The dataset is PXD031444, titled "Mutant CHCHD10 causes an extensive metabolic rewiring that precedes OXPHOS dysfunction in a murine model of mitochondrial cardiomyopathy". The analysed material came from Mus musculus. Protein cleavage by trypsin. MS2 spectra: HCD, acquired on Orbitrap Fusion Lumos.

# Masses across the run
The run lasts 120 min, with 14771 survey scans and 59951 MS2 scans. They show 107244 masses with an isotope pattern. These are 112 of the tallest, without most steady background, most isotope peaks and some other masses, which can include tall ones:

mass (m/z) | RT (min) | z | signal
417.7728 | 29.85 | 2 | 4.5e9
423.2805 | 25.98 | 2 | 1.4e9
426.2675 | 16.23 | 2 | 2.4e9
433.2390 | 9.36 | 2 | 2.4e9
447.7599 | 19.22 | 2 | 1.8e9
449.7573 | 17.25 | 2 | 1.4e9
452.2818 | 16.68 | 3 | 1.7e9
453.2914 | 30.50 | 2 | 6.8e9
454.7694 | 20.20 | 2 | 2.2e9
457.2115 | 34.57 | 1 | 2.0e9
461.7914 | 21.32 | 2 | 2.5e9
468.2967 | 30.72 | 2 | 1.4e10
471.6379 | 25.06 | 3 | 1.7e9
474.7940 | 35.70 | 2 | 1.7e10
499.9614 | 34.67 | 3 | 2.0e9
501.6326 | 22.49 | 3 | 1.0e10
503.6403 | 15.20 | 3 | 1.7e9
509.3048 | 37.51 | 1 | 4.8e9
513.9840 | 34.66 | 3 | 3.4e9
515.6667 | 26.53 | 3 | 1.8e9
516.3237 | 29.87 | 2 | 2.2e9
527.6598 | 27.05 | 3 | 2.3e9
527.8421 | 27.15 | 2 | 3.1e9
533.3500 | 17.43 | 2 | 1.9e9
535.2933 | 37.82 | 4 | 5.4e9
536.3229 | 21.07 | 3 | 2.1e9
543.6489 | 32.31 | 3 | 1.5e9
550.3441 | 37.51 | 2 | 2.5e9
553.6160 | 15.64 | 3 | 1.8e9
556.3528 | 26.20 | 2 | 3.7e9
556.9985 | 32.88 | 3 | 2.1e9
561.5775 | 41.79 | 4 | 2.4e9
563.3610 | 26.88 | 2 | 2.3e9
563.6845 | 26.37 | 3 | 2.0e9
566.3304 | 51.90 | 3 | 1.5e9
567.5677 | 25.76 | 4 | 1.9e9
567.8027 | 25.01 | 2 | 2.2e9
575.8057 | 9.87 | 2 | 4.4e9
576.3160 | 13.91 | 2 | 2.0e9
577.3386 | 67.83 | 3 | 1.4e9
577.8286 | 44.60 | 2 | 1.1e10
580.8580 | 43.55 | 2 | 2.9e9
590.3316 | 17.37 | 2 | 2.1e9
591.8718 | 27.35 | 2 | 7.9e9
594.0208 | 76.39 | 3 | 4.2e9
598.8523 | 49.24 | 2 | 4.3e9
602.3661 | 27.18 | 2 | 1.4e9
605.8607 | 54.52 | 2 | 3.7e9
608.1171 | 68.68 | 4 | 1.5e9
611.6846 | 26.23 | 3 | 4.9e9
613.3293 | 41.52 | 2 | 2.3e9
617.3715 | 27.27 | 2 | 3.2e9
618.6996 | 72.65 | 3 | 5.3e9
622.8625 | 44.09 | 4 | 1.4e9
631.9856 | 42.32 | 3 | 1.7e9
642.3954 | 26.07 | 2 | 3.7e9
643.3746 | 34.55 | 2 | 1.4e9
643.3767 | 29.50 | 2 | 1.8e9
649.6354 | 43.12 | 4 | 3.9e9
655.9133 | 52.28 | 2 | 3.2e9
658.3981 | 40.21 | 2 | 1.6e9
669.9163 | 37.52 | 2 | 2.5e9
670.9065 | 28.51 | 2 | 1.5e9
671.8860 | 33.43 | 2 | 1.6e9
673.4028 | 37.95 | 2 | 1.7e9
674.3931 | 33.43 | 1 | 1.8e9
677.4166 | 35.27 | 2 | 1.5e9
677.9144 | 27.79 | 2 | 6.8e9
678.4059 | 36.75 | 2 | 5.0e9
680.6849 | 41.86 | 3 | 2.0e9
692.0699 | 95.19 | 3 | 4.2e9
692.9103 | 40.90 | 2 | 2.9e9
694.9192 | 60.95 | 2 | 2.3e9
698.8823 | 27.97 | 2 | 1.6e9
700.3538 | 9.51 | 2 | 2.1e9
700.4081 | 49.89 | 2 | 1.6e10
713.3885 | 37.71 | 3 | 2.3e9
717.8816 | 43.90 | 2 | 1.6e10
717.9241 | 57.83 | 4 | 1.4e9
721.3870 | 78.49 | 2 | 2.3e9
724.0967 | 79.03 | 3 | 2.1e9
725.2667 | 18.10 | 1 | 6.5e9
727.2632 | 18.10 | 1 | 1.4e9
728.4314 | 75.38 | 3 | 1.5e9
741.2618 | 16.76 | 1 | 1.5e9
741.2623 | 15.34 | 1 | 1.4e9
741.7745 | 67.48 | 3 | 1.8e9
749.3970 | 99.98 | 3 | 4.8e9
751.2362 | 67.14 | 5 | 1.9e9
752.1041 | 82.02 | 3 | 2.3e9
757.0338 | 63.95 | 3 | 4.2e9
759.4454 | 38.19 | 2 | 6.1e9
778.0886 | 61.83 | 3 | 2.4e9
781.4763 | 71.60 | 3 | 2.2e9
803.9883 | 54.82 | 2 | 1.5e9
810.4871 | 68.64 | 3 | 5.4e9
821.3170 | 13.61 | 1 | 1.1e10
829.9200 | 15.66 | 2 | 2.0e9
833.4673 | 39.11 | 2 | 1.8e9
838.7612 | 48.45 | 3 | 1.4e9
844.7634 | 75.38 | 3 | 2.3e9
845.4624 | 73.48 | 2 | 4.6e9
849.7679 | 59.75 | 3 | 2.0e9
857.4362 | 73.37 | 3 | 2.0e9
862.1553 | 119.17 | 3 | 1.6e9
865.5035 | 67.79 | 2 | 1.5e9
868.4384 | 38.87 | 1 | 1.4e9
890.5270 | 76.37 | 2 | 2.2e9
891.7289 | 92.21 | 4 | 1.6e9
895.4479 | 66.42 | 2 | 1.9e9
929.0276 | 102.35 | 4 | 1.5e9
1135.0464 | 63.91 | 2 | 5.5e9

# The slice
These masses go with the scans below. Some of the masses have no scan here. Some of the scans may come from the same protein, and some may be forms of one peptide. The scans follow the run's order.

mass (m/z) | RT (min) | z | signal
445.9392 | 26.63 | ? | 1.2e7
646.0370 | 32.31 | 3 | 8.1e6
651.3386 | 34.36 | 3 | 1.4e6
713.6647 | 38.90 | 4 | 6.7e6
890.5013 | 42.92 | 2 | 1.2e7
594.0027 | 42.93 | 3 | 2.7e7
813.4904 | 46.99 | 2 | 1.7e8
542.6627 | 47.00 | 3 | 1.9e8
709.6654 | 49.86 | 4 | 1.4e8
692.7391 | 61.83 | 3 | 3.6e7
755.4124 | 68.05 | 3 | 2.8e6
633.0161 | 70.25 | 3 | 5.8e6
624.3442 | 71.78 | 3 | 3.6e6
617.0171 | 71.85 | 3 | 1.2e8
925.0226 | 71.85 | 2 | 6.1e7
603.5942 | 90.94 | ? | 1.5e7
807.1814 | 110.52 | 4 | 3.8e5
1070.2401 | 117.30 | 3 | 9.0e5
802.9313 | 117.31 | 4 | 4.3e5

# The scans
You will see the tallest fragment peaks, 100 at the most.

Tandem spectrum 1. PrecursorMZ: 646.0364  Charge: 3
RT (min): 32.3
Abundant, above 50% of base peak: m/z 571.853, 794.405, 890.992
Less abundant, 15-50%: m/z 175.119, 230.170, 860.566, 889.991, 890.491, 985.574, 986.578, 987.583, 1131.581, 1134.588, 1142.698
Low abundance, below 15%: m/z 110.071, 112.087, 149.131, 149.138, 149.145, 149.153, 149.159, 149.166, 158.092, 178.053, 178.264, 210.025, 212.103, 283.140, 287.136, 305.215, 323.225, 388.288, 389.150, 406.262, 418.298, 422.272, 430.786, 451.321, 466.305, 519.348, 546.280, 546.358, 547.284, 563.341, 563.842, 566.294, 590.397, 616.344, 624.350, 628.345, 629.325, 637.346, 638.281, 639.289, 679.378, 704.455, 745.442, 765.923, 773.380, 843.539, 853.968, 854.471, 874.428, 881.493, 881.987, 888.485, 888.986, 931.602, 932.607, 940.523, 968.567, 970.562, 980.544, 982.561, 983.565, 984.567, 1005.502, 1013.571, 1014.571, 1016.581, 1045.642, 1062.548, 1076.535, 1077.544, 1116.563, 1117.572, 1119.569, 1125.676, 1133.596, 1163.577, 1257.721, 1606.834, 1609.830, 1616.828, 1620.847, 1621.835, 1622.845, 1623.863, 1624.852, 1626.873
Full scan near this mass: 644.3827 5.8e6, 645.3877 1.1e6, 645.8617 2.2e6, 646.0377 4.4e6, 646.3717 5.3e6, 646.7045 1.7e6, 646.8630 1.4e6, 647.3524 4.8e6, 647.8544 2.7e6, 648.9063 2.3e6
Interpretation: (+304.21)-TC(+57.02)LDPNAPGVK(+304.21)R 0.99
Ions assigned: 571.853 y8^2+, 794.405 b4, 175.119 y1, 1142.698 y8, 860.566 y5, 406.262 b1, 430.786 y5^2+, 881.987 b11^2+ isotope, 566.294 b2, 305.215 whole tag, 679.378 b3, 843.539 y5-NH3, 283.140 internal PNA, 881.493 b11^2+, 158.092 y1-NH3, 1077.544 b7 isotope, 389.150 internal C(+57.02)LD, 1076.535 b7, 590.397 y2-NH3, 1125.676 y8-NH3, 563.842 y8-NH3^2+ isotope, 765.923 y11^2+, 1257.721 y9, 931.602 y6, 563.341 y8-NH3^2+, 1045.642 y7, 1005.502 b6, 422.272 y5-NH3^2+, 466.305 y6^2+, 112.087 R-NH3 immonium

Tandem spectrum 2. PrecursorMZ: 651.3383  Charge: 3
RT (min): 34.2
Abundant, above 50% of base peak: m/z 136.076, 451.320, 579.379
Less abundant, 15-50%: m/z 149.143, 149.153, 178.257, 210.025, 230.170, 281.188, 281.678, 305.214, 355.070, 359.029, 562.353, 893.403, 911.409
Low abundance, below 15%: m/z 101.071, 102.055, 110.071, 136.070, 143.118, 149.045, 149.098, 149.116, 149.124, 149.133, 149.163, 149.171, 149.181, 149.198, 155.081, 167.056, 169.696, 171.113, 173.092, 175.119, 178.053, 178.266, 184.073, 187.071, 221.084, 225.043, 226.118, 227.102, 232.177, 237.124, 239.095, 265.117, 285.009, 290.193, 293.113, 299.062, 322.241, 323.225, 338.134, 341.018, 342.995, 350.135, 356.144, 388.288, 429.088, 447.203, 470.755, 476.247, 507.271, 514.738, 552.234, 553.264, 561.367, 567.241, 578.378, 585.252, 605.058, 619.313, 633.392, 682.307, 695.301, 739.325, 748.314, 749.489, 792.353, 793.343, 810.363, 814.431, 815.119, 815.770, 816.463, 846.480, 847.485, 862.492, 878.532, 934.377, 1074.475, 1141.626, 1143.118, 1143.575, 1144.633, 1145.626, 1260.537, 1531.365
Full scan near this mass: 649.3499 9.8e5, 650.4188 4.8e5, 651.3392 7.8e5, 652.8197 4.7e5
Interpretation: TPQPEEGATYEGIQK(+304.21) 0.99
Ions assigned: 451.320 y1, 579.379 y2, 136.076 Y immonium, 562.353 y2-NH3, 893.403 b9-H2O, 911.409 b9, 305.214 whole tag, 281.678 y2-NH3^2+, 101.071 Q immonium, 810.363 b8, 749.489 y4, 561.367 y2-H2O, 682.307 b6, 356.144 internal PEE, 290.193 y2^2+, 1260.537 b12, 350.135 internal YEG, 792.353 b8-H2O, 102.055 E immonium, 878.532 y5, 585.252 internal PEEGAT, 1074.475 b10, 739.325 b7, 793.343 b8-NH3, 171.113 a2, 553.264 b5, 338.134 internal PEE-H2O

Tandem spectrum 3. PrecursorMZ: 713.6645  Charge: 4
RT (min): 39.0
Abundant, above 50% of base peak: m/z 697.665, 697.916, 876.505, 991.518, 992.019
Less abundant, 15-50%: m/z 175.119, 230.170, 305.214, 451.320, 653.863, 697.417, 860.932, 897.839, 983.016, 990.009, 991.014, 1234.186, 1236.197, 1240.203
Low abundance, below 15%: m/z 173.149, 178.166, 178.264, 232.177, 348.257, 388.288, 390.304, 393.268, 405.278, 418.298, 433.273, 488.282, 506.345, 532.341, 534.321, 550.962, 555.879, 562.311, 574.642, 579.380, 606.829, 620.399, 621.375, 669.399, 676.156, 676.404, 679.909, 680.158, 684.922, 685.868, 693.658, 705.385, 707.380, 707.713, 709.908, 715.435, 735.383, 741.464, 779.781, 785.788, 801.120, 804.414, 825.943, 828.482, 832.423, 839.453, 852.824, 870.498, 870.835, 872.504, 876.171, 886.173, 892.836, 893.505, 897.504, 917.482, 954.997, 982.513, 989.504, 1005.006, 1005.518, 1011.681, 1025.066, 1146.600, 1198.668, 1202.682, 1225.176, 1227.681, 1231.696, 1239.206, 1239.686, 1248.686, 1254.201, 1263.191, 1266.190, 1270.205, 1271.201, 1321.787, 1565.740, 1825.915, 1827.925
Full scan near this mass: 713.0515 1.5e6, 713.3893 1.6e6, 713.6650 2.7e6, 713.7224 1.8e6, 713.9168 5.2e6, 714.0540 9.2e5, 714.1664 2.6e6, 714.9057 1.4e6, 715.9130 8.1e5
Interpretation: (+304.21)-QEM(+15.99)NK(+304.21)DLEEVK(+304.21)QK(+304.21) 0.90
Ions assigned: 697.665 parent-CH4SO^4+, 697.916 parent-CH4SO^4+ isotope, 305.214 whole tag, 451.320 y1, 579.380 y2, 741.464 y7^2+, 433.273 b1, 685.868 b6^2+, 620.399 y5^2+, 562.311 b2, 555.879 y4^2+, 1011.681 y3, 506.345 y3^2+, 676.404 y6-NH3^2+, 801.120 b12^3+, 684.922 y6^2+, 405.278 a1, 534.321 a2

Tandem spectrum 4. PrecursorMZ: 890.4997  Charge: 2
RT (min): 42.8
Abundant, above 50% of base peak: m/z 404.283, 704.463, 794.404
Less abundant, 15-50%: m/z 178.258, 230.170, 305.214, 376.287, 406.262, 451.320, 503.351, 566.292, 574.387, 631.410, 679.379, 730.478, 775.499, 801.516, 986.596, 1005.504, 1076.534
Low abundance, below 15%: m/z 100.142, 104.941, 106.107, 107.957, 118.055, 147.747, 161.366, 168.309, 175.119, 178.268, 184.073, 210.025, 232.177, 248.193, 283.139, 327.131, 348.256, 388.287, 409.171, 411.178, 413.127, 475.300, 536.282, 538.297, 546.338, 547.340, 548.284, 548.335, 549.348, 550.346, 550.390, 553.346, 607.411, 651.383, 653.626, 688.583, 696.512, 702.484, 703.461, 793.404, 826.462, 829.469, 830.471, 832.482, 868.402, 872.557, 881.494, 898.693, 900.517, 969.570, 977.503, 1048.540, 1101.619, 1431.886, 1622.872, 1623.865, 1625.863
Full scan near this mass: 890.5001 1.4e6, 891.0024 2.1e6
Relative to scan 1, the neutral mass is about 156.10 Da lighter. Recurring here: scan 1's b1, b2, b3, b4, b6 and b7. Shifted by that mass: scan 1's y5 to 704.463 (y4 here), y6 to 775.499 (y5 here), y8 to 986.596 (y7 here), y9 to 1101.619 (y8 here).
Interpretation: (+304.21)-TC(+57.02)LDPNAPGVK(+304.21) 0.99
Ions assigned: 704.463 y4, 794.404 b4, 986.596 y7, 451.320 y1, 305.214 whole tag, 1076.534 b7, 406.262 b1, 1005.504 b6, 566.292 b2, 775.499 y5, 679.379 b3, 651.383 a3, 550.390 y2, 1048.540 a7, 538.297 a2, 969.570 y7-NH3, 607.411 y3, 283.139 internal PNA, 1101.619 y8, 548.284 b2-H2O, 536.282 internal PNAPGV, 977.503 a6, 881.494 parent-H2O^2+, 327.131 internal DPN

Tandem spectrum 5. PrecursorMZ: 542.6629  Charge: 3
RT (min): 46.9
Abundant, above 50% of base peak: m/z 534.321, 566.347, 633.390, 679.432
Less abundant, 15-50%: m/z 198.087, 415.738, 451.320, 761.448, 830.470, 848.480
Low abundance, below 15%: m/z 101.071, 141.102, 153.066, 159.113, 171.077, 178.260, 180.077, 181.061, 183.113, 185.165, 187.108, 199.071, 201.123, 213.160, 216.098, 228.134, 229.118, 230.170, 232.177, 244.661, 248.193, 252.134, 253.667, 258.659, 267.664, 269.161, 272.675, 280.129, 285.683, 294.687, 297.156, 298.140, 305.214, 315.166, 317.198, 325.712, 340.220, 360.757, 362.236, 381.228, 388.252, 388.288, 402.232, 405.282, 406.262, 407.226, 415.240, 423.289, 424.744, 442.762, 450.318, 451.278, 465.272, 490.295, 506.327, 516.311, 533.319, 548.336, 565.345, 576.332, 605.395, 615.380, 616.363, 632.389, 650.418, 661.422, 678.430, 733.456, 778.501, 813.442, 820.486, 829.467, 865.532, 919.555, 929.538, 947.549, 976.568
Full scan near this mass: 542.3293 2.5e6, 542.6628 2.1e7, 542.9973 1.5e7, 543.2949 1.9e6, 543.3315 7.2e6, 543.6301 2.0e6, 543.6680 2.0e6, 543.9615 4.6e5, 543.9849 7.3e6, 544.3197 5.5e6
Interpretation: (+304.21)-TQVQSVIDK(+304.21) 0.99
Ions assigned: 534.321 b2, 566.347 y2, 679.432 y3, 633.390 b3, 451.320 y1, 830.470 b5-H2O, 198.087 internal QS-H2O, 848.480 b5, 761.448 b4, 406.262 b1, 865.532 y5, 605.395 a3, 101.071 Q immonium, 297.156 internal VQS-H2O, 305.214 whole tag, 516.311 b2-H2O, 778.501 y4, 159.113 internal SV-CO, 947.549 b6, 228.134 internal QV, 929.538 b6-H2O, 216.098 internal QS, 506.327 a2, 616.363 b3-NH3, 185.165 internal VI-CO, 187.108 internal SV, 919.555 a6, 548.336 y2-H2O, 229.118 internal ID, 820.486 a5, 315.166 internal VQS, 733.456 a4, 201.123 internal ID-CO, 661.422 y3-H2O, 340.220 y3^2+, 615.380 b3-H2O, 976.568 y6-NH3, 213.160 internal VI

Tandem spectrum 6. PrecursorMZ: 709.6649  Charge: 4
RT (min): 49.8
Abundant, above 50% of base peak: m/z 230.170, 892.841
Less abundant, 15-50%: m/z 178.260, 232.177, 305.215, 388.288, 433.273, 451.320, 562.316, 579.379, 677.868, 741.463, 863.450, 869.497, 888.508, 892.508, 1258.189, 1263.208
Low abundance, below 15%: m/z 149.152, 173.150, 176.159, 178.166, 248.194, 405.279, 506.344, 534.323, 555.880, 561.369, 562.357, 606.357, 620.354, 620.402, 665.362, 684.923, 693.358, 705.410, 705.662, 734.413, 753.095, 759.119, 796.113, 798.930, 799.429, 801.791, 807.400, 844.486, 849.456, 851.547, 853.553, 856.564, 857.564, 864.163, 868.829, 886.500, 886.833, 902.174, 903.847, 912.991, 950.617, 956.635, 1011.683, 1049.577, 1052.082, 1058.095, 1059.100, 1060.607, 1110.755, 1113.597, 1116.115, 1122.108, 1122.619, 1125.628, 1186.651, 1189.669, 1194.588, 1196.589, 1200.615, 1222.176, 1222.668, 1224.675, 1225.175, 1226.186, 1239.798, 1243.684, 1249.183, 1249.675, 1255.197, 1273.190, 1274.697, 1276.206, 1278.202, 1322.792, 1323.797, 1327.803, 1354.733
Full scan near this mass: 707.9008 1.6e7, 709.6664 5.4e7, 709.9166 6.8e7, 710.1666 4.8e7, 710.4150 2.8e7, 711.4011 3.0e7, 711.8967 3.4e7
Relative to scan 3, the neutral mass is about 16.00 Da lighter. The peaks in common include that scan's y1, y2, y3, y3^2+, y4^2+, y5^2+, y6^2+ and y7^2+. Moved by the same mass, divided by the ion's charge: that scan's b6^2+ to 677.868.
Interpretation: (+304.21)-QEMNK(+304.21)DLEEVK(+304.21)QK(+304.21) 0.99
Ions assigned: 677.868 b6^2+, 451.320 y1, 579.379 y2, 305.215 whole tag, 433.273 b1, 562.316 b2, 741.463 y7^2+, 863.450 b9^2+, 506.344 y3^2+, 1222.668 b5-NH3, 555.880 y4^2+, 693.358 b3, 799.429 b8^2+ isotope, 1011.683 y3, 807.400 b4, 684.923 y6^2+, 705.662 parent-NH3^4+ isotope, 912.991 b10^2+, 798.930 b8^2+, 405.279 a1, 620.402 y5^2+, 1354.733 b6, 801.791 y12^3+, 1110.755 y4, 705.410 parent-NH3^4+, 561.369 y2-H2O, 753.095 b11^3+, 620.354 b5^2+, 562.357 y2-NH3, 1239.798 y5, 734.413 b7^2+, 665.362 a3, 534.323 a2

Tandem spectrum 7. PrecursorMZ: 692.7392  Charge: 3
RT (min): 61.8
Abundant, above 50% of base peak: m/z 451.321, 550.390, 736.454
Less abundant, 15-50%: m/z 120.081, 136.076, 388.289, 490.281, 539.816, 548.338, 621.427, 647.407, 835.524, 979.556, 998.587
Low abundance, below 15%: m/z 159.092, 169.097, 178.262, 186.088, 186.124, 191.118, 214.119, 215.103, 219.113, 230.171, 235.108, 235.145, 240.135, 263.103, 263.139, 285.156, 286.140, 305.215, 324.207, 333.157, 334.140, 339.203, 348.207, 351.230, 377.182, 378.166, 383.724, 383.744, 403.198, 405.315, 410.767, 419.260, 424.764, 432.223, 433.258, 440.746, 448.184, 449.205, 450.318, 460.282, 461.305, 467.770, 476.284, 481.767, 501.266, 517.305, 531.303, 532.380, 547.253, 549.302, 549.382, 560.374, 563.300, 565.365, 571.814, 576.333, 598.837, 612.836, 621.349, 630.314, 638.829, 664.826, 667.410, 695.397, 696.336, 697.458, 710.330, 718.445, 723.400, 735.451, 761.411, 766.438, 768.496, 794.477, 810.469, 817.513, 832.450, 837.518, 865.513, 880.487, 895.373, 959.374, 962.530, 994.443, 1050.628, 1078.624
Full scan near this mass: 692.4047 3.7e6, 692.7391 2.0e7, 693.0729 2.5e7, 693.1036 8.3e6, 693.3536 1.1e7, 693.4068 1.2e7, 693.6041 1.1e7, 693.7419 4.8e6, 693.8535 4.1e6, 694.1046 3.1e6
Interpretation: VK(+304.21)DFANVYVDAVK(+304.21) 0.99
Ions assigned: 451.321 y1, 736.454 y4, 550.390 y2, 621.427 y3, 835.524 y5, 647.407 b3, 998.587 y6, 539.816 b7^2+, 490.281 b6^2+, 120.081 F immonium, 548.338 internal K(+304.21)D, 136.076 Y immonium, 979.556 b6, 532.380 b2, 481.767 b6-NH3^2+, 235.145 internal VY-CO, 865.513 b5, 305.215 whole tag, 1078.624 b7, 263.103 internal DF, 235.108 internal DF-CO, 263.139 internal VY, 186.124 internal NV-CO, 794.477 b4, 186.088 internal AN, 531.303 b7-NH3^2+, 214.119 internal NV, 378.166 internal YVD, 333.157 internal FAN, 433.258 b5^2+, 285.156 internal ANV, 334.140 internal DFA, 718.445 y4-H2O, 286.140 internal VDA, 377.182 internal NVY, 448.184 internal DFAN, 612.836 b8-NH3^2+, 219.113 internal FA, 449.205 internal YVDA, 432.223 internal FANV, 324.207 b3^2+, 191.118 internal FA-CO, 962.530 b6-NH3, 1050.628 a7, 837.518 a5, 621.349 b8^2+, 215.103 internal VD, 817.513 y5-H2O

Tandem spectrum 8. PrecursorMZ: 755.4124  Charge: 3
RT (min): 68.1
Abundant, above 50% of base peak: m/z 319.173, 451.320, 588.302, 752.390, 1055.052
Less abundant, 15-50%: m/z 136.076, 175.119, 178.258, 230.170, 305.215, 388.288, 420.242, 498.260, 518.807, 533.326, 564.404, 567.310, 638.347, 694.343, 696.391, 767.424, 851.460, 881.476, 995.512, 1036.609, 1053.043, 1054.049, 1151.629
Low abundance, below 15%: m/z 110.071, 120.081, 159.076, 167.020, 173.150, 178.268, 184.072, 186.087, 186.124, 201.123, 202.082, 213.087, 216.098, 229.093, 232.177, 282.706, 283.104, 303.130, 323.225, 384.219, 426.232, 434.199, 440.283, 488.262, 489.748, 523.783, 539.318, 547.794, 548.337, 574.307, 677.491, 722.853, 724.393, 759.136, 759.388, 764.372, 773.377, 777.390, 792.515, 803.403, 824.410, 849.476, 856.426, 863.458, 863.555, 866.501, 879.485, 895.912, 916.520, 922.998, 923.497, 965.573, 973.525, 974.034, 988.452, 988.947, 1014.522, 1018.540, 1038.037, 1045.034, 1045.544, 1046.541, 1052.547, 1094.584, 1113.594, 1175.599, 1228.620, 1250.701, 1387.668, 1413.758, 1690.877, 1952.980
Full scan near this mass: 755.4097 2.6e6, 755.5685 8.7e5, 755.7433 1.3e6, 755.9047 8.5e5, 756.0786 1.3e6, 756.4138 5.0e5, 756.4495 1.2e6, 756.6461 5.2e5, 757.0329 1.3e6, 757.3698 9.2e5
Interpretation: (+304.21)-DFANVYVDAVK(+304.21)DSGR 0.99
Ions assigned: 319.173 y3, 752.390 b4, 420.242 b1, 136.076 Y immonium, 518.807 y7^2+, 851.460 b5, 305.215 whole tag, 175.119 y1, 1151.629 y8, 638.347 b3, 1036.609 y7, 567.310 b2, 1413.758 y10, 1250.701 y9, 923.497 y14^2+ isotope, 1228.620 b8, 1014.522 b6, 974.034 b12^2+ isotope, 434.199 y4, 922.998 y14^2+, 120.081 F immonium, 965.573 y6, 866.501 y5, 539.318 a2, 1113.594 b7, 973.525 b12^2+, 724.393 a4

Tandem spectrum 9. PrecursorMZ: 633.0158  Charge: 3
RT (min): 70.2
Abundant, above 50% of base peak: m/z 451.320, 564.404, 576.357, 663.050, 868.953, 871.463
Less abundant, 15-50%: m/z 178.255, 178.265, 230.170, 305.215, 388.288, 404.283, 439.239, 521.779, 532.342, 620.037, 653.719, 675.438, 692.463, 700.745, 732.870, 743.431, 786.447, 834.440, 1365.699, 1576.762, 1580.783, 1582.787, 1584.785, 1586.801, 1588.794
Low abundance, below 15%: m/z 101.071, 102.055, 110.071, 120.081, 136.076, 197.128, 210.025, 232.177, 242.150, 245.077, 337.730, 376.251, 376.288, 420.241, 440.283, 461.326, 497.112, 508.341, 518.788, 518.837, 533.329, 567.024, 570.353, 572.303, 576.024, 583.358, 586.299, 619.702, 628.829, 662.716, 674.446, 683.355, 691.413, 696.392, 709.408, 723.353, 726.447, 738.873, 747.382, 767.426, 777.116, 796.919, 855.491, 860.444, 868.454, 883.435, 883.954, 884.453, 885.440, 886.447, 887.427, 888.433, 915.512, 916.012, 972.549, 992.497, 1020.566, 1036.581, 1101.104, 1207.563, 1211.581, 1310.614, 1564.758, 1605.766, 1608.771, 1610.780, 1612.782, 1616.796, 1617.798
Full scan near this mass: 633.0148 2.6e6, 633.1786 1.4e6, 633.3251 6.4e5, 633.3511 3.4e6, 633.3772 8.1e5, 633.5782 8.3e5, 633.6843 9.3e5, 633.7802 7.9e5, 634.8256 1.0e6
Interpretation: (+304.21)-VQPYLDEFQK(+304.21), carrying a sodium ion in place of a proton (+21.982 Da) at an undetermined site 0.90
Ions assigned: 451.320 y1, 305.215 whole tag, 404.283 b1, 532.342 b2, 1365.699 y8, 439.239 y4^2+, 1020.566 b6, 376.288 a1, 683.355 y8^2+, 747.382 y9^2+, 860.444 y4-NH3, 120.081 F immonium, 101.071 Q immonium, 738.873 y9-NH3^2+, 136.076 Y immonium, 992.497 y5, 726.447 y3

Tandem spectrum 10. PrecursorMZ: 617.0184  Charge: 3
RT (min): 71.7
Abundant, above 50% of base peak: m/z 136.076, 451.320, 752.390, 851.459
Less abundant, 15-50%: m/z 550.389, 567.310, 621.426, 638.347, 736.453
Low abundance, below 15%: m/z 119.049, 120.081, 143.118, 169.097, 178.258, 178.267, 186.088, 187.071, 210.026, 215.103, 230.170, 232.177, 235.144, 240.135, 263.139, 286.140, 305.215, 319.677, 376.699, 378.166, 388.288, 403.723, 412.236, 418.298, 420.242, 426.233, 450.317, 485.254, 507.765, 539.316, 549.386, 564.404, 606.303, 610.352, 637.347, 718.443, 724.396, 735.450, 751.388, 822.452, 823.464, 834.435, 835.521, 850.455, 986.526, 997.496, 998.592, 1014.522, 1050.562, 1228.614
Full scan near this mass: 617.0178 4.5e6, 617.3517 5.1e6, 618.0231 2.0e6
Relative to scan 7, this peptide measures about 227.16 Da lighter. Shared peaks include scan 7's y1, y2, y3, y4, y5 and y6. Moved by the same mass: scan 7's b3 to 420.242 (b1 here), b4 to 567.310 (b2 here), b5 to 638.347 (b3 here), b6 to 752.390 (b4 here), b7 to 851.459 (b5 here).
Interpretation: (+304.21)-DFANVYVDAVK(+304.21) 0.99
Ions assigned: 752.390 b4, 451.320 y1, 851.459 b5, 136.076 Y immonium, 550.389 y2, 736.453 y4, 638.347 b3, 621.426 y3, 567.310 b2, 1014.522 b6, 378.166 internal YVD, 835.521 y5, 823.464 a5, 235.144 internal VY-CO, 263.139 internal VY, 420.242 b1, 215.103 internal VD, 724.396 a4, 305.215 whole tag, 286.140 internal VDA, 998.592 y6, 186.088 internal AN, 986.526 a6, 120.081 F immonium, 1228.614 b8, 718.443 y4-H2O, 997.496 b6-NH3, 834.435 b5-NH3, 610.352 a3, 539.316 a2, 187.071 internal DA

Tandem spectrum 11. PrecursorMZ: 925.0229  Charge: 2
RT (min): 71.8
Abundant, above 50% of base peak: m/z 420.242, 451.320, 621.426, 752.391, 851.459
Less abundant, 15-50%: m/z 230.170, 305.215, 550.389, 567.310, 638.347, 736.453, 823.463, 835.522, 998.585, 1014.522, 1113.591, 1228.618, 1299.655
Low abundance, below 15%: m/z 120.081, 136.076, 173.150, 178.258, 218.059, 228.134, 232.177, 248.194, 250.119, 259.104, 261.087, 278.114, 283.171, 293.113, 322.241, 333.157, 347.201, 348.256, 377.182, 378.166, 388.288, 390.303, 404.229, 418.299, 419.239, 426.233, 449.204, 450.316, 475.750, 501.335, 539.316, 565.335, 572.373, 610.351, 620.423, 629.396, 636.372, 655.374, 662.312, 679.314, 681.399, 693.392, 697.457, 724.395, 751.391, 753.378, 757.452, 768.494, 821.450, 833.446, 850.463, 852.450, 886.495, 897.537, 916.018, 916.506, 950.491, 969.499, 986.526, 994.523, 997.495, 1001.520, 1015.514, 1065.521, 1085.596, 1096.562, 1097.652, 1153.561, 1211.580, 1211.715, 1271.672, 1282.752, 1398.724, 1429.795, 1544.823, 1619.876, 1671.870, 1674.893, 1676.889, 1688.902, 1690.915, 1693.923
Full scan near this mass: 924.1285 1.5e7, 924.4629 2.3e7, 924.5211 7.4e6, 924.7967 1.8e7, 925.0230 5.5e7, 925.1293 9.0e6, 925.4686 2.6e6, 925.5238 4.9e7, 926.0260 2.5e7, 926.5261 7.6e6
The same neutral mass as scan 10, in a different charge state and at about the same time. Shared peaks include scan 10's b6, b8, y1, y2, y3, y4, y5 and y6.
Interpretation: (+304.21)-DFANVYVDAVK(+304.21) 0.99
Ions assigned: 451.320 y1, 752.391 b4, 851.459 b5, 420.242 b1, 621.426 y3, 1014.522 b6, 550.389 y2, 1228.618 b8, 736.453 y4, 638.347 b3, 998.585 y6, 567.310 b2, 823.463 a5, 835.522 y5, 1113.591 b7, 305.215 whole tag, 1299.655 b9, 1398.724 b10, 986.526 a6, 724.395 a4, 539.316 a2, 136.076 Y immonium, 1097.652 y7, 610.351 a3, 916.506 parent-NH3^2+, 1429.795 y10, 916.018 parent-H2O^2+, 449.204 internal YVDA, 1085.596 a7, 333.157 internal FAN, 997.495 b6-NH3, 120.081 F immonium, 378.166 internal YVD, 377.182 internal NVY, 833.446 b5-H2O, 1096.562 b7-NH3
Probably mixed in: (+304.21)-LM(+15.99)AGQEDSNGC(+57.02)INYEAFVK(+304.21), charge 3, m/z 924.13; its peaks: 565.335 b2, 636.372 b3, 693.392 b4, 697.457 y3, 768.494 y4, 821.450 b5, 897.537 y5, 950.491 b6, 1065.521 b7

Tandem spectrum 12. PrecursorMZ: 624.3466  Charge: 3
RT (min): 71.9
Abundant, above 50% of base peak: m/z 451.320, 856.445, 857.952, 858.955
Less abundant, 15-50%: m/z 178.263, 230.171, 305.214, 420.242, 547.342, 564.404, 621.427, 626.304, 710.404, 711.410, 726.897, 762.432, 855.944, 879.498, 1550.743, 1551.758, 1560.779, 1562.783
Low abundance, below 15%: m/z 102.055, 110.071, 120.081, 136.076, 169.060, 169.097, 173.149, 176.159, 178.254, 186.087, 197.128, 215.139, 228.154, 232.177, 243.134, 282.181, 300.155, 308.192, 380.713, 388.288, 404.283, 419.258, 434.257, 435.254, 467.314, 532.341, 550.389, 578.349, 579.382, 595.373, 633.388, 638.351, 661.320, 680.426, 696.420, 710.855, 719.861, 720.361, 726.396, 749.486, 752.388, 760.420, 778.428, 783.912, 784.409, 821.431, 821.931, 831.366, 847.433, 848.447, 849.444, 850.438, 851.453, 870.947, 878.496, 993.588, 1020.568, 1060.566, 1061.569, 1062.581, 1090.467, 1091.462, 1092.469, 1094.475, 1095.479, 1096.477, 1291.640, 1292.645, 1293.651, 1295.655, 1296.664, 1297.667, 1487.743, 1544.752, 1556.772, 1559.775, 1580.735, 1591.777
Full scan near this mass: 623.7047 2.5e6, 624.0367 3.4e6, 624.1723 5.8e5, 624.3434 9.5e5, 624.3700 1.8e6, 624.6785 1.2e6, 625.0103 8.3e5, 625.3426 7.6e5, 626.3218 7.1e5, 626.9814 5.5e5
Interpretation: (+304.21)-DFANVYVDAVK(+304.21) with a sodium ion in place of a proton (+21.982 Da) (unlocalised) 0.40
Ions assigned: 451.320 y1, 420.242 b1, 621.427 y3, 726.897 y10^2+ isotope, 305.214 whole tag, 726.396 y10^2+, 136.076 Y immonium, 752.388 b4, 851.453 b5, 120.081 F immonium, 638.351 b3, 1020.568 y6, 550.389 y2

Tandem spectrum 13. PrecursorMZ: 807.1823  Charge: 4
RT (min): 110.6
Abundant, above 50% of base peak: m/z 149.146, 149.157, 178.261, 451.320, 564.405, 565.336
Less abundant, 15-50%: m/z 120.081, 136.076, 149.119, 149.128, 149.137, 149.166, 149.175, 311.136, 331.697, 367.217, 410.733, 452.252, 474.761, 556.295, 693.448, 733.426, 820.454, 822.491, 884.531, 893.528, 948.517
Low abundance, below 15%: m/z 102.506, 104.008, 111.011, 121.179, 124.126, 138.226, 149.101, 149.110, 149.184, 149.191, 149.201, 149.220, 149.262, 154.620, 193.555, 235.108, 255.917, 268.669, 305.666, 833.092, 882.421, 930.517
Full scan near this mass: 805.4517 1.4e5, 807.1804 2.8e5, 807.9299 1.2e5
Interpretation: (+304.21)-M(+15.99)IPASQYFSAGETSVVELTAEELK(+304.21) selected as M+1 0.90
Ions assigned: 451.320 y1, 565.336 b2, 564.405 y2, 948.517 b6, 136.076 Y immonium, 822.491 y4, 733.426 b4, 893.528 y5, 693.448 y3, 452.252 b1, 120.081 F immonium, 820.454 b5

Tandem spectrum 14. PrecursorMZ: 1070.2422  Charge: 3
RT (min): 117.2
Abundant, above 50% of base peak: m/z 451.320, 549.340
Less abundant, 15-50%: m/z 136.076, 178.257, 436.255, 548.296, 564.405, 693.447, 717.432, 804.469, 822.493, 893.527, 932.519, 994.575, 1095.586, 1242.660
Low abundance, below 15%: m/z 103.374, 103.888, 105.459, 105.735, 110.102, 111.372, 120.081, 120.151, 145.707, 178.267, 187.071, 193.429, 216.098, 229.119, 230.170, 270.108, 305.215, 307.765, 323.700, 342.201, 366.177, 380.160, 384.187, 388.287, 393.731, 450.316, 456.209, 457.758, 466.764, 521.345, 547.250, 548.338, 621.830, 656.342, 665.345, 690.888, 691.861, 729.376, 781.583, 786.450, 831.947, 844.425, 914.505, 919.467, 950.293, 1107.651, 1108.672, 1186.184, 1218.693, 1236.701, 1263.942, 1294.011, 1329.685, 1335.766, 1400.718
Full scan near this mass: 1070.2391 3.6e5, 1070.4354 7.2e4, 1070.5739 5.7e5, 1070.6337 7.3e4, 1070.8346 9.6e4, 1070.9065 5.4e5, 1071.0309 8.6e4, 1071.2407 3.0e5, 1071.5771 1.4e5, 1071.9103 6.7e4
Interpretation: (+304.21)-MIPASQYFSAGETSVVELTAEELK(+304.21) 0.99
Ions assigned: 549.340 b2, 451.320 y1, 932.519 b6, 564.405 y2, 893.527 y5, 822.493 y4, 1095.586 b7, 436.255 b1, 717.432 b4, 994.575 y6, 693.447 y3, 136.076 Y immonium, 1242.660 b8, 804.469 b5, 1236.701 y8, 1400.718 b10, 1335.766 y9, 1329.685 b9, 914.505 b6-H2O, 305.215 whole tag, 521.345 a2, 1107.651 y7, 229.119 internal VE, 1218.693 y8-H2O, 547.250 internal PASQY, 120.081 F immonium, 187.071 internal GE, 342.201 internal VEL, 384.187 internal PASQ, 216.098 internal SQ, 786.450 b5-H2O

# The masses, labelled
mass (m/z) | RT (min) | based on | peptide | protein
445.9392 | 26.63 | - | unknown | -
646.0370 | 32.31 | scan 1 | (+304.21)-TC(+57.02)LDPNAPGVK(+304.21)R | Ppbp
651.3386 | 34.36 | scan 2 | TPQPEEGATYEGIQK(+304.21) | Aldh1l2
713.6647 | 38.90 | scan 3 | (+304.21)-QEM(+15.99)NK(+304.21)DLEEVK(+304.21)QK(+304.21) | Apoa1
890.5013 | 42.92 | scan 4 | (+304.21)-TC(+57.02)LDPNAPGVK(+304.21) | Ppbp
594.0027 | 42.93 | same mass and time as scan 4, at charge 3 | (+304.21)-TC(+57.02)LDPNAPGVK(+304.21) | Ppbp
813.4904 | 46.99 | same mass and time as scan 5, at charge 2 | (+304.21)-TQVQSVIDK(+304.21) | Apoa1
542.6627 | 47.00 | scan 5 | (+304.21)-TQVQSVIDK(+304.21) | Apoa1
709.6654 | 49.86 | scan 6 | (+304.21)-QEMNK(+304.21)DLEEVK(+304.21)QK(+304.21) | Apoa1
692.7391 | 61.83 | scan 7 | VK(+304.21)DFANVYVDAVK(+304.21) | Apoa1
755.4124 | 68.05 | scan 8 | (+304.21)-DFANVYVDAVK(+304.21)DSGR | Apoa1
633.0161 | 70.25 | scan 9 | (+304.21)-VQPYLDEFQK(+304.21) plus a sodium ion in place of a proton (+21.982 Da), site not determined | Apoa1
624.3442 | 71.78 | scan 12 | (+304.21)-DFANVYVDAVK(+304.21) with a sodium ion in place of a proton (+21.982 Da); the site is not settled (only a guess) | Apoa1, if the peptide is right
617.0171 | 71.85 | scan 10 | (+304.21)-DFANVYVDAVK(+304.21) | Apoa1
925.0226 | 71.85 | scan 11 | (+304.21)-DFANVYVDAVK(+304.21) | Apoa1
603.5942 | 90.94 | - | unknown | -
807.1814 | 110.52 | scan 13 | (+304.21)-M(+15.99)IPASQYFSAGETSVVELTAEELK(+304.21) selected as M+1 | Aldh1l2
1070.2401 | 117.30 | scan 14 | (+304.21)-MIPASQYFSAGETSVVELTAEELK(+304.21) | Aldh1l2
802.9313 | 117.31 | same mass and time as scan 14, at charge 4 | (+304.21)-MIPASQYFSAGETSVVELTAEELK(+304.21) | Aldh1l2

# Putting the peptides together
- Scans 1 and 4: 2 peptides of Chemokine subfamily B Cys-X-Cys (Ppbp, Q9EQI5). These scans cover residues 93-104 of its 113 residues.
- Scans 2, 13 and 14: 2 peptides of Mitochondrial 10-formyltetrahydrofolate dehydrogenase (Aldh1l2, Q8K009). These scans cover residues 213-227 and 320-343 of its 923 residues.
- Scans 3, 5, 6, 7, 8, 9, 10 and 11: 6 peptides of Apolipoprotein A-I (Apoa1, Q00623). These scans cover residues 34-50, 107-129 and 248-256 of its 264 residues. Scan 12 may belong here too.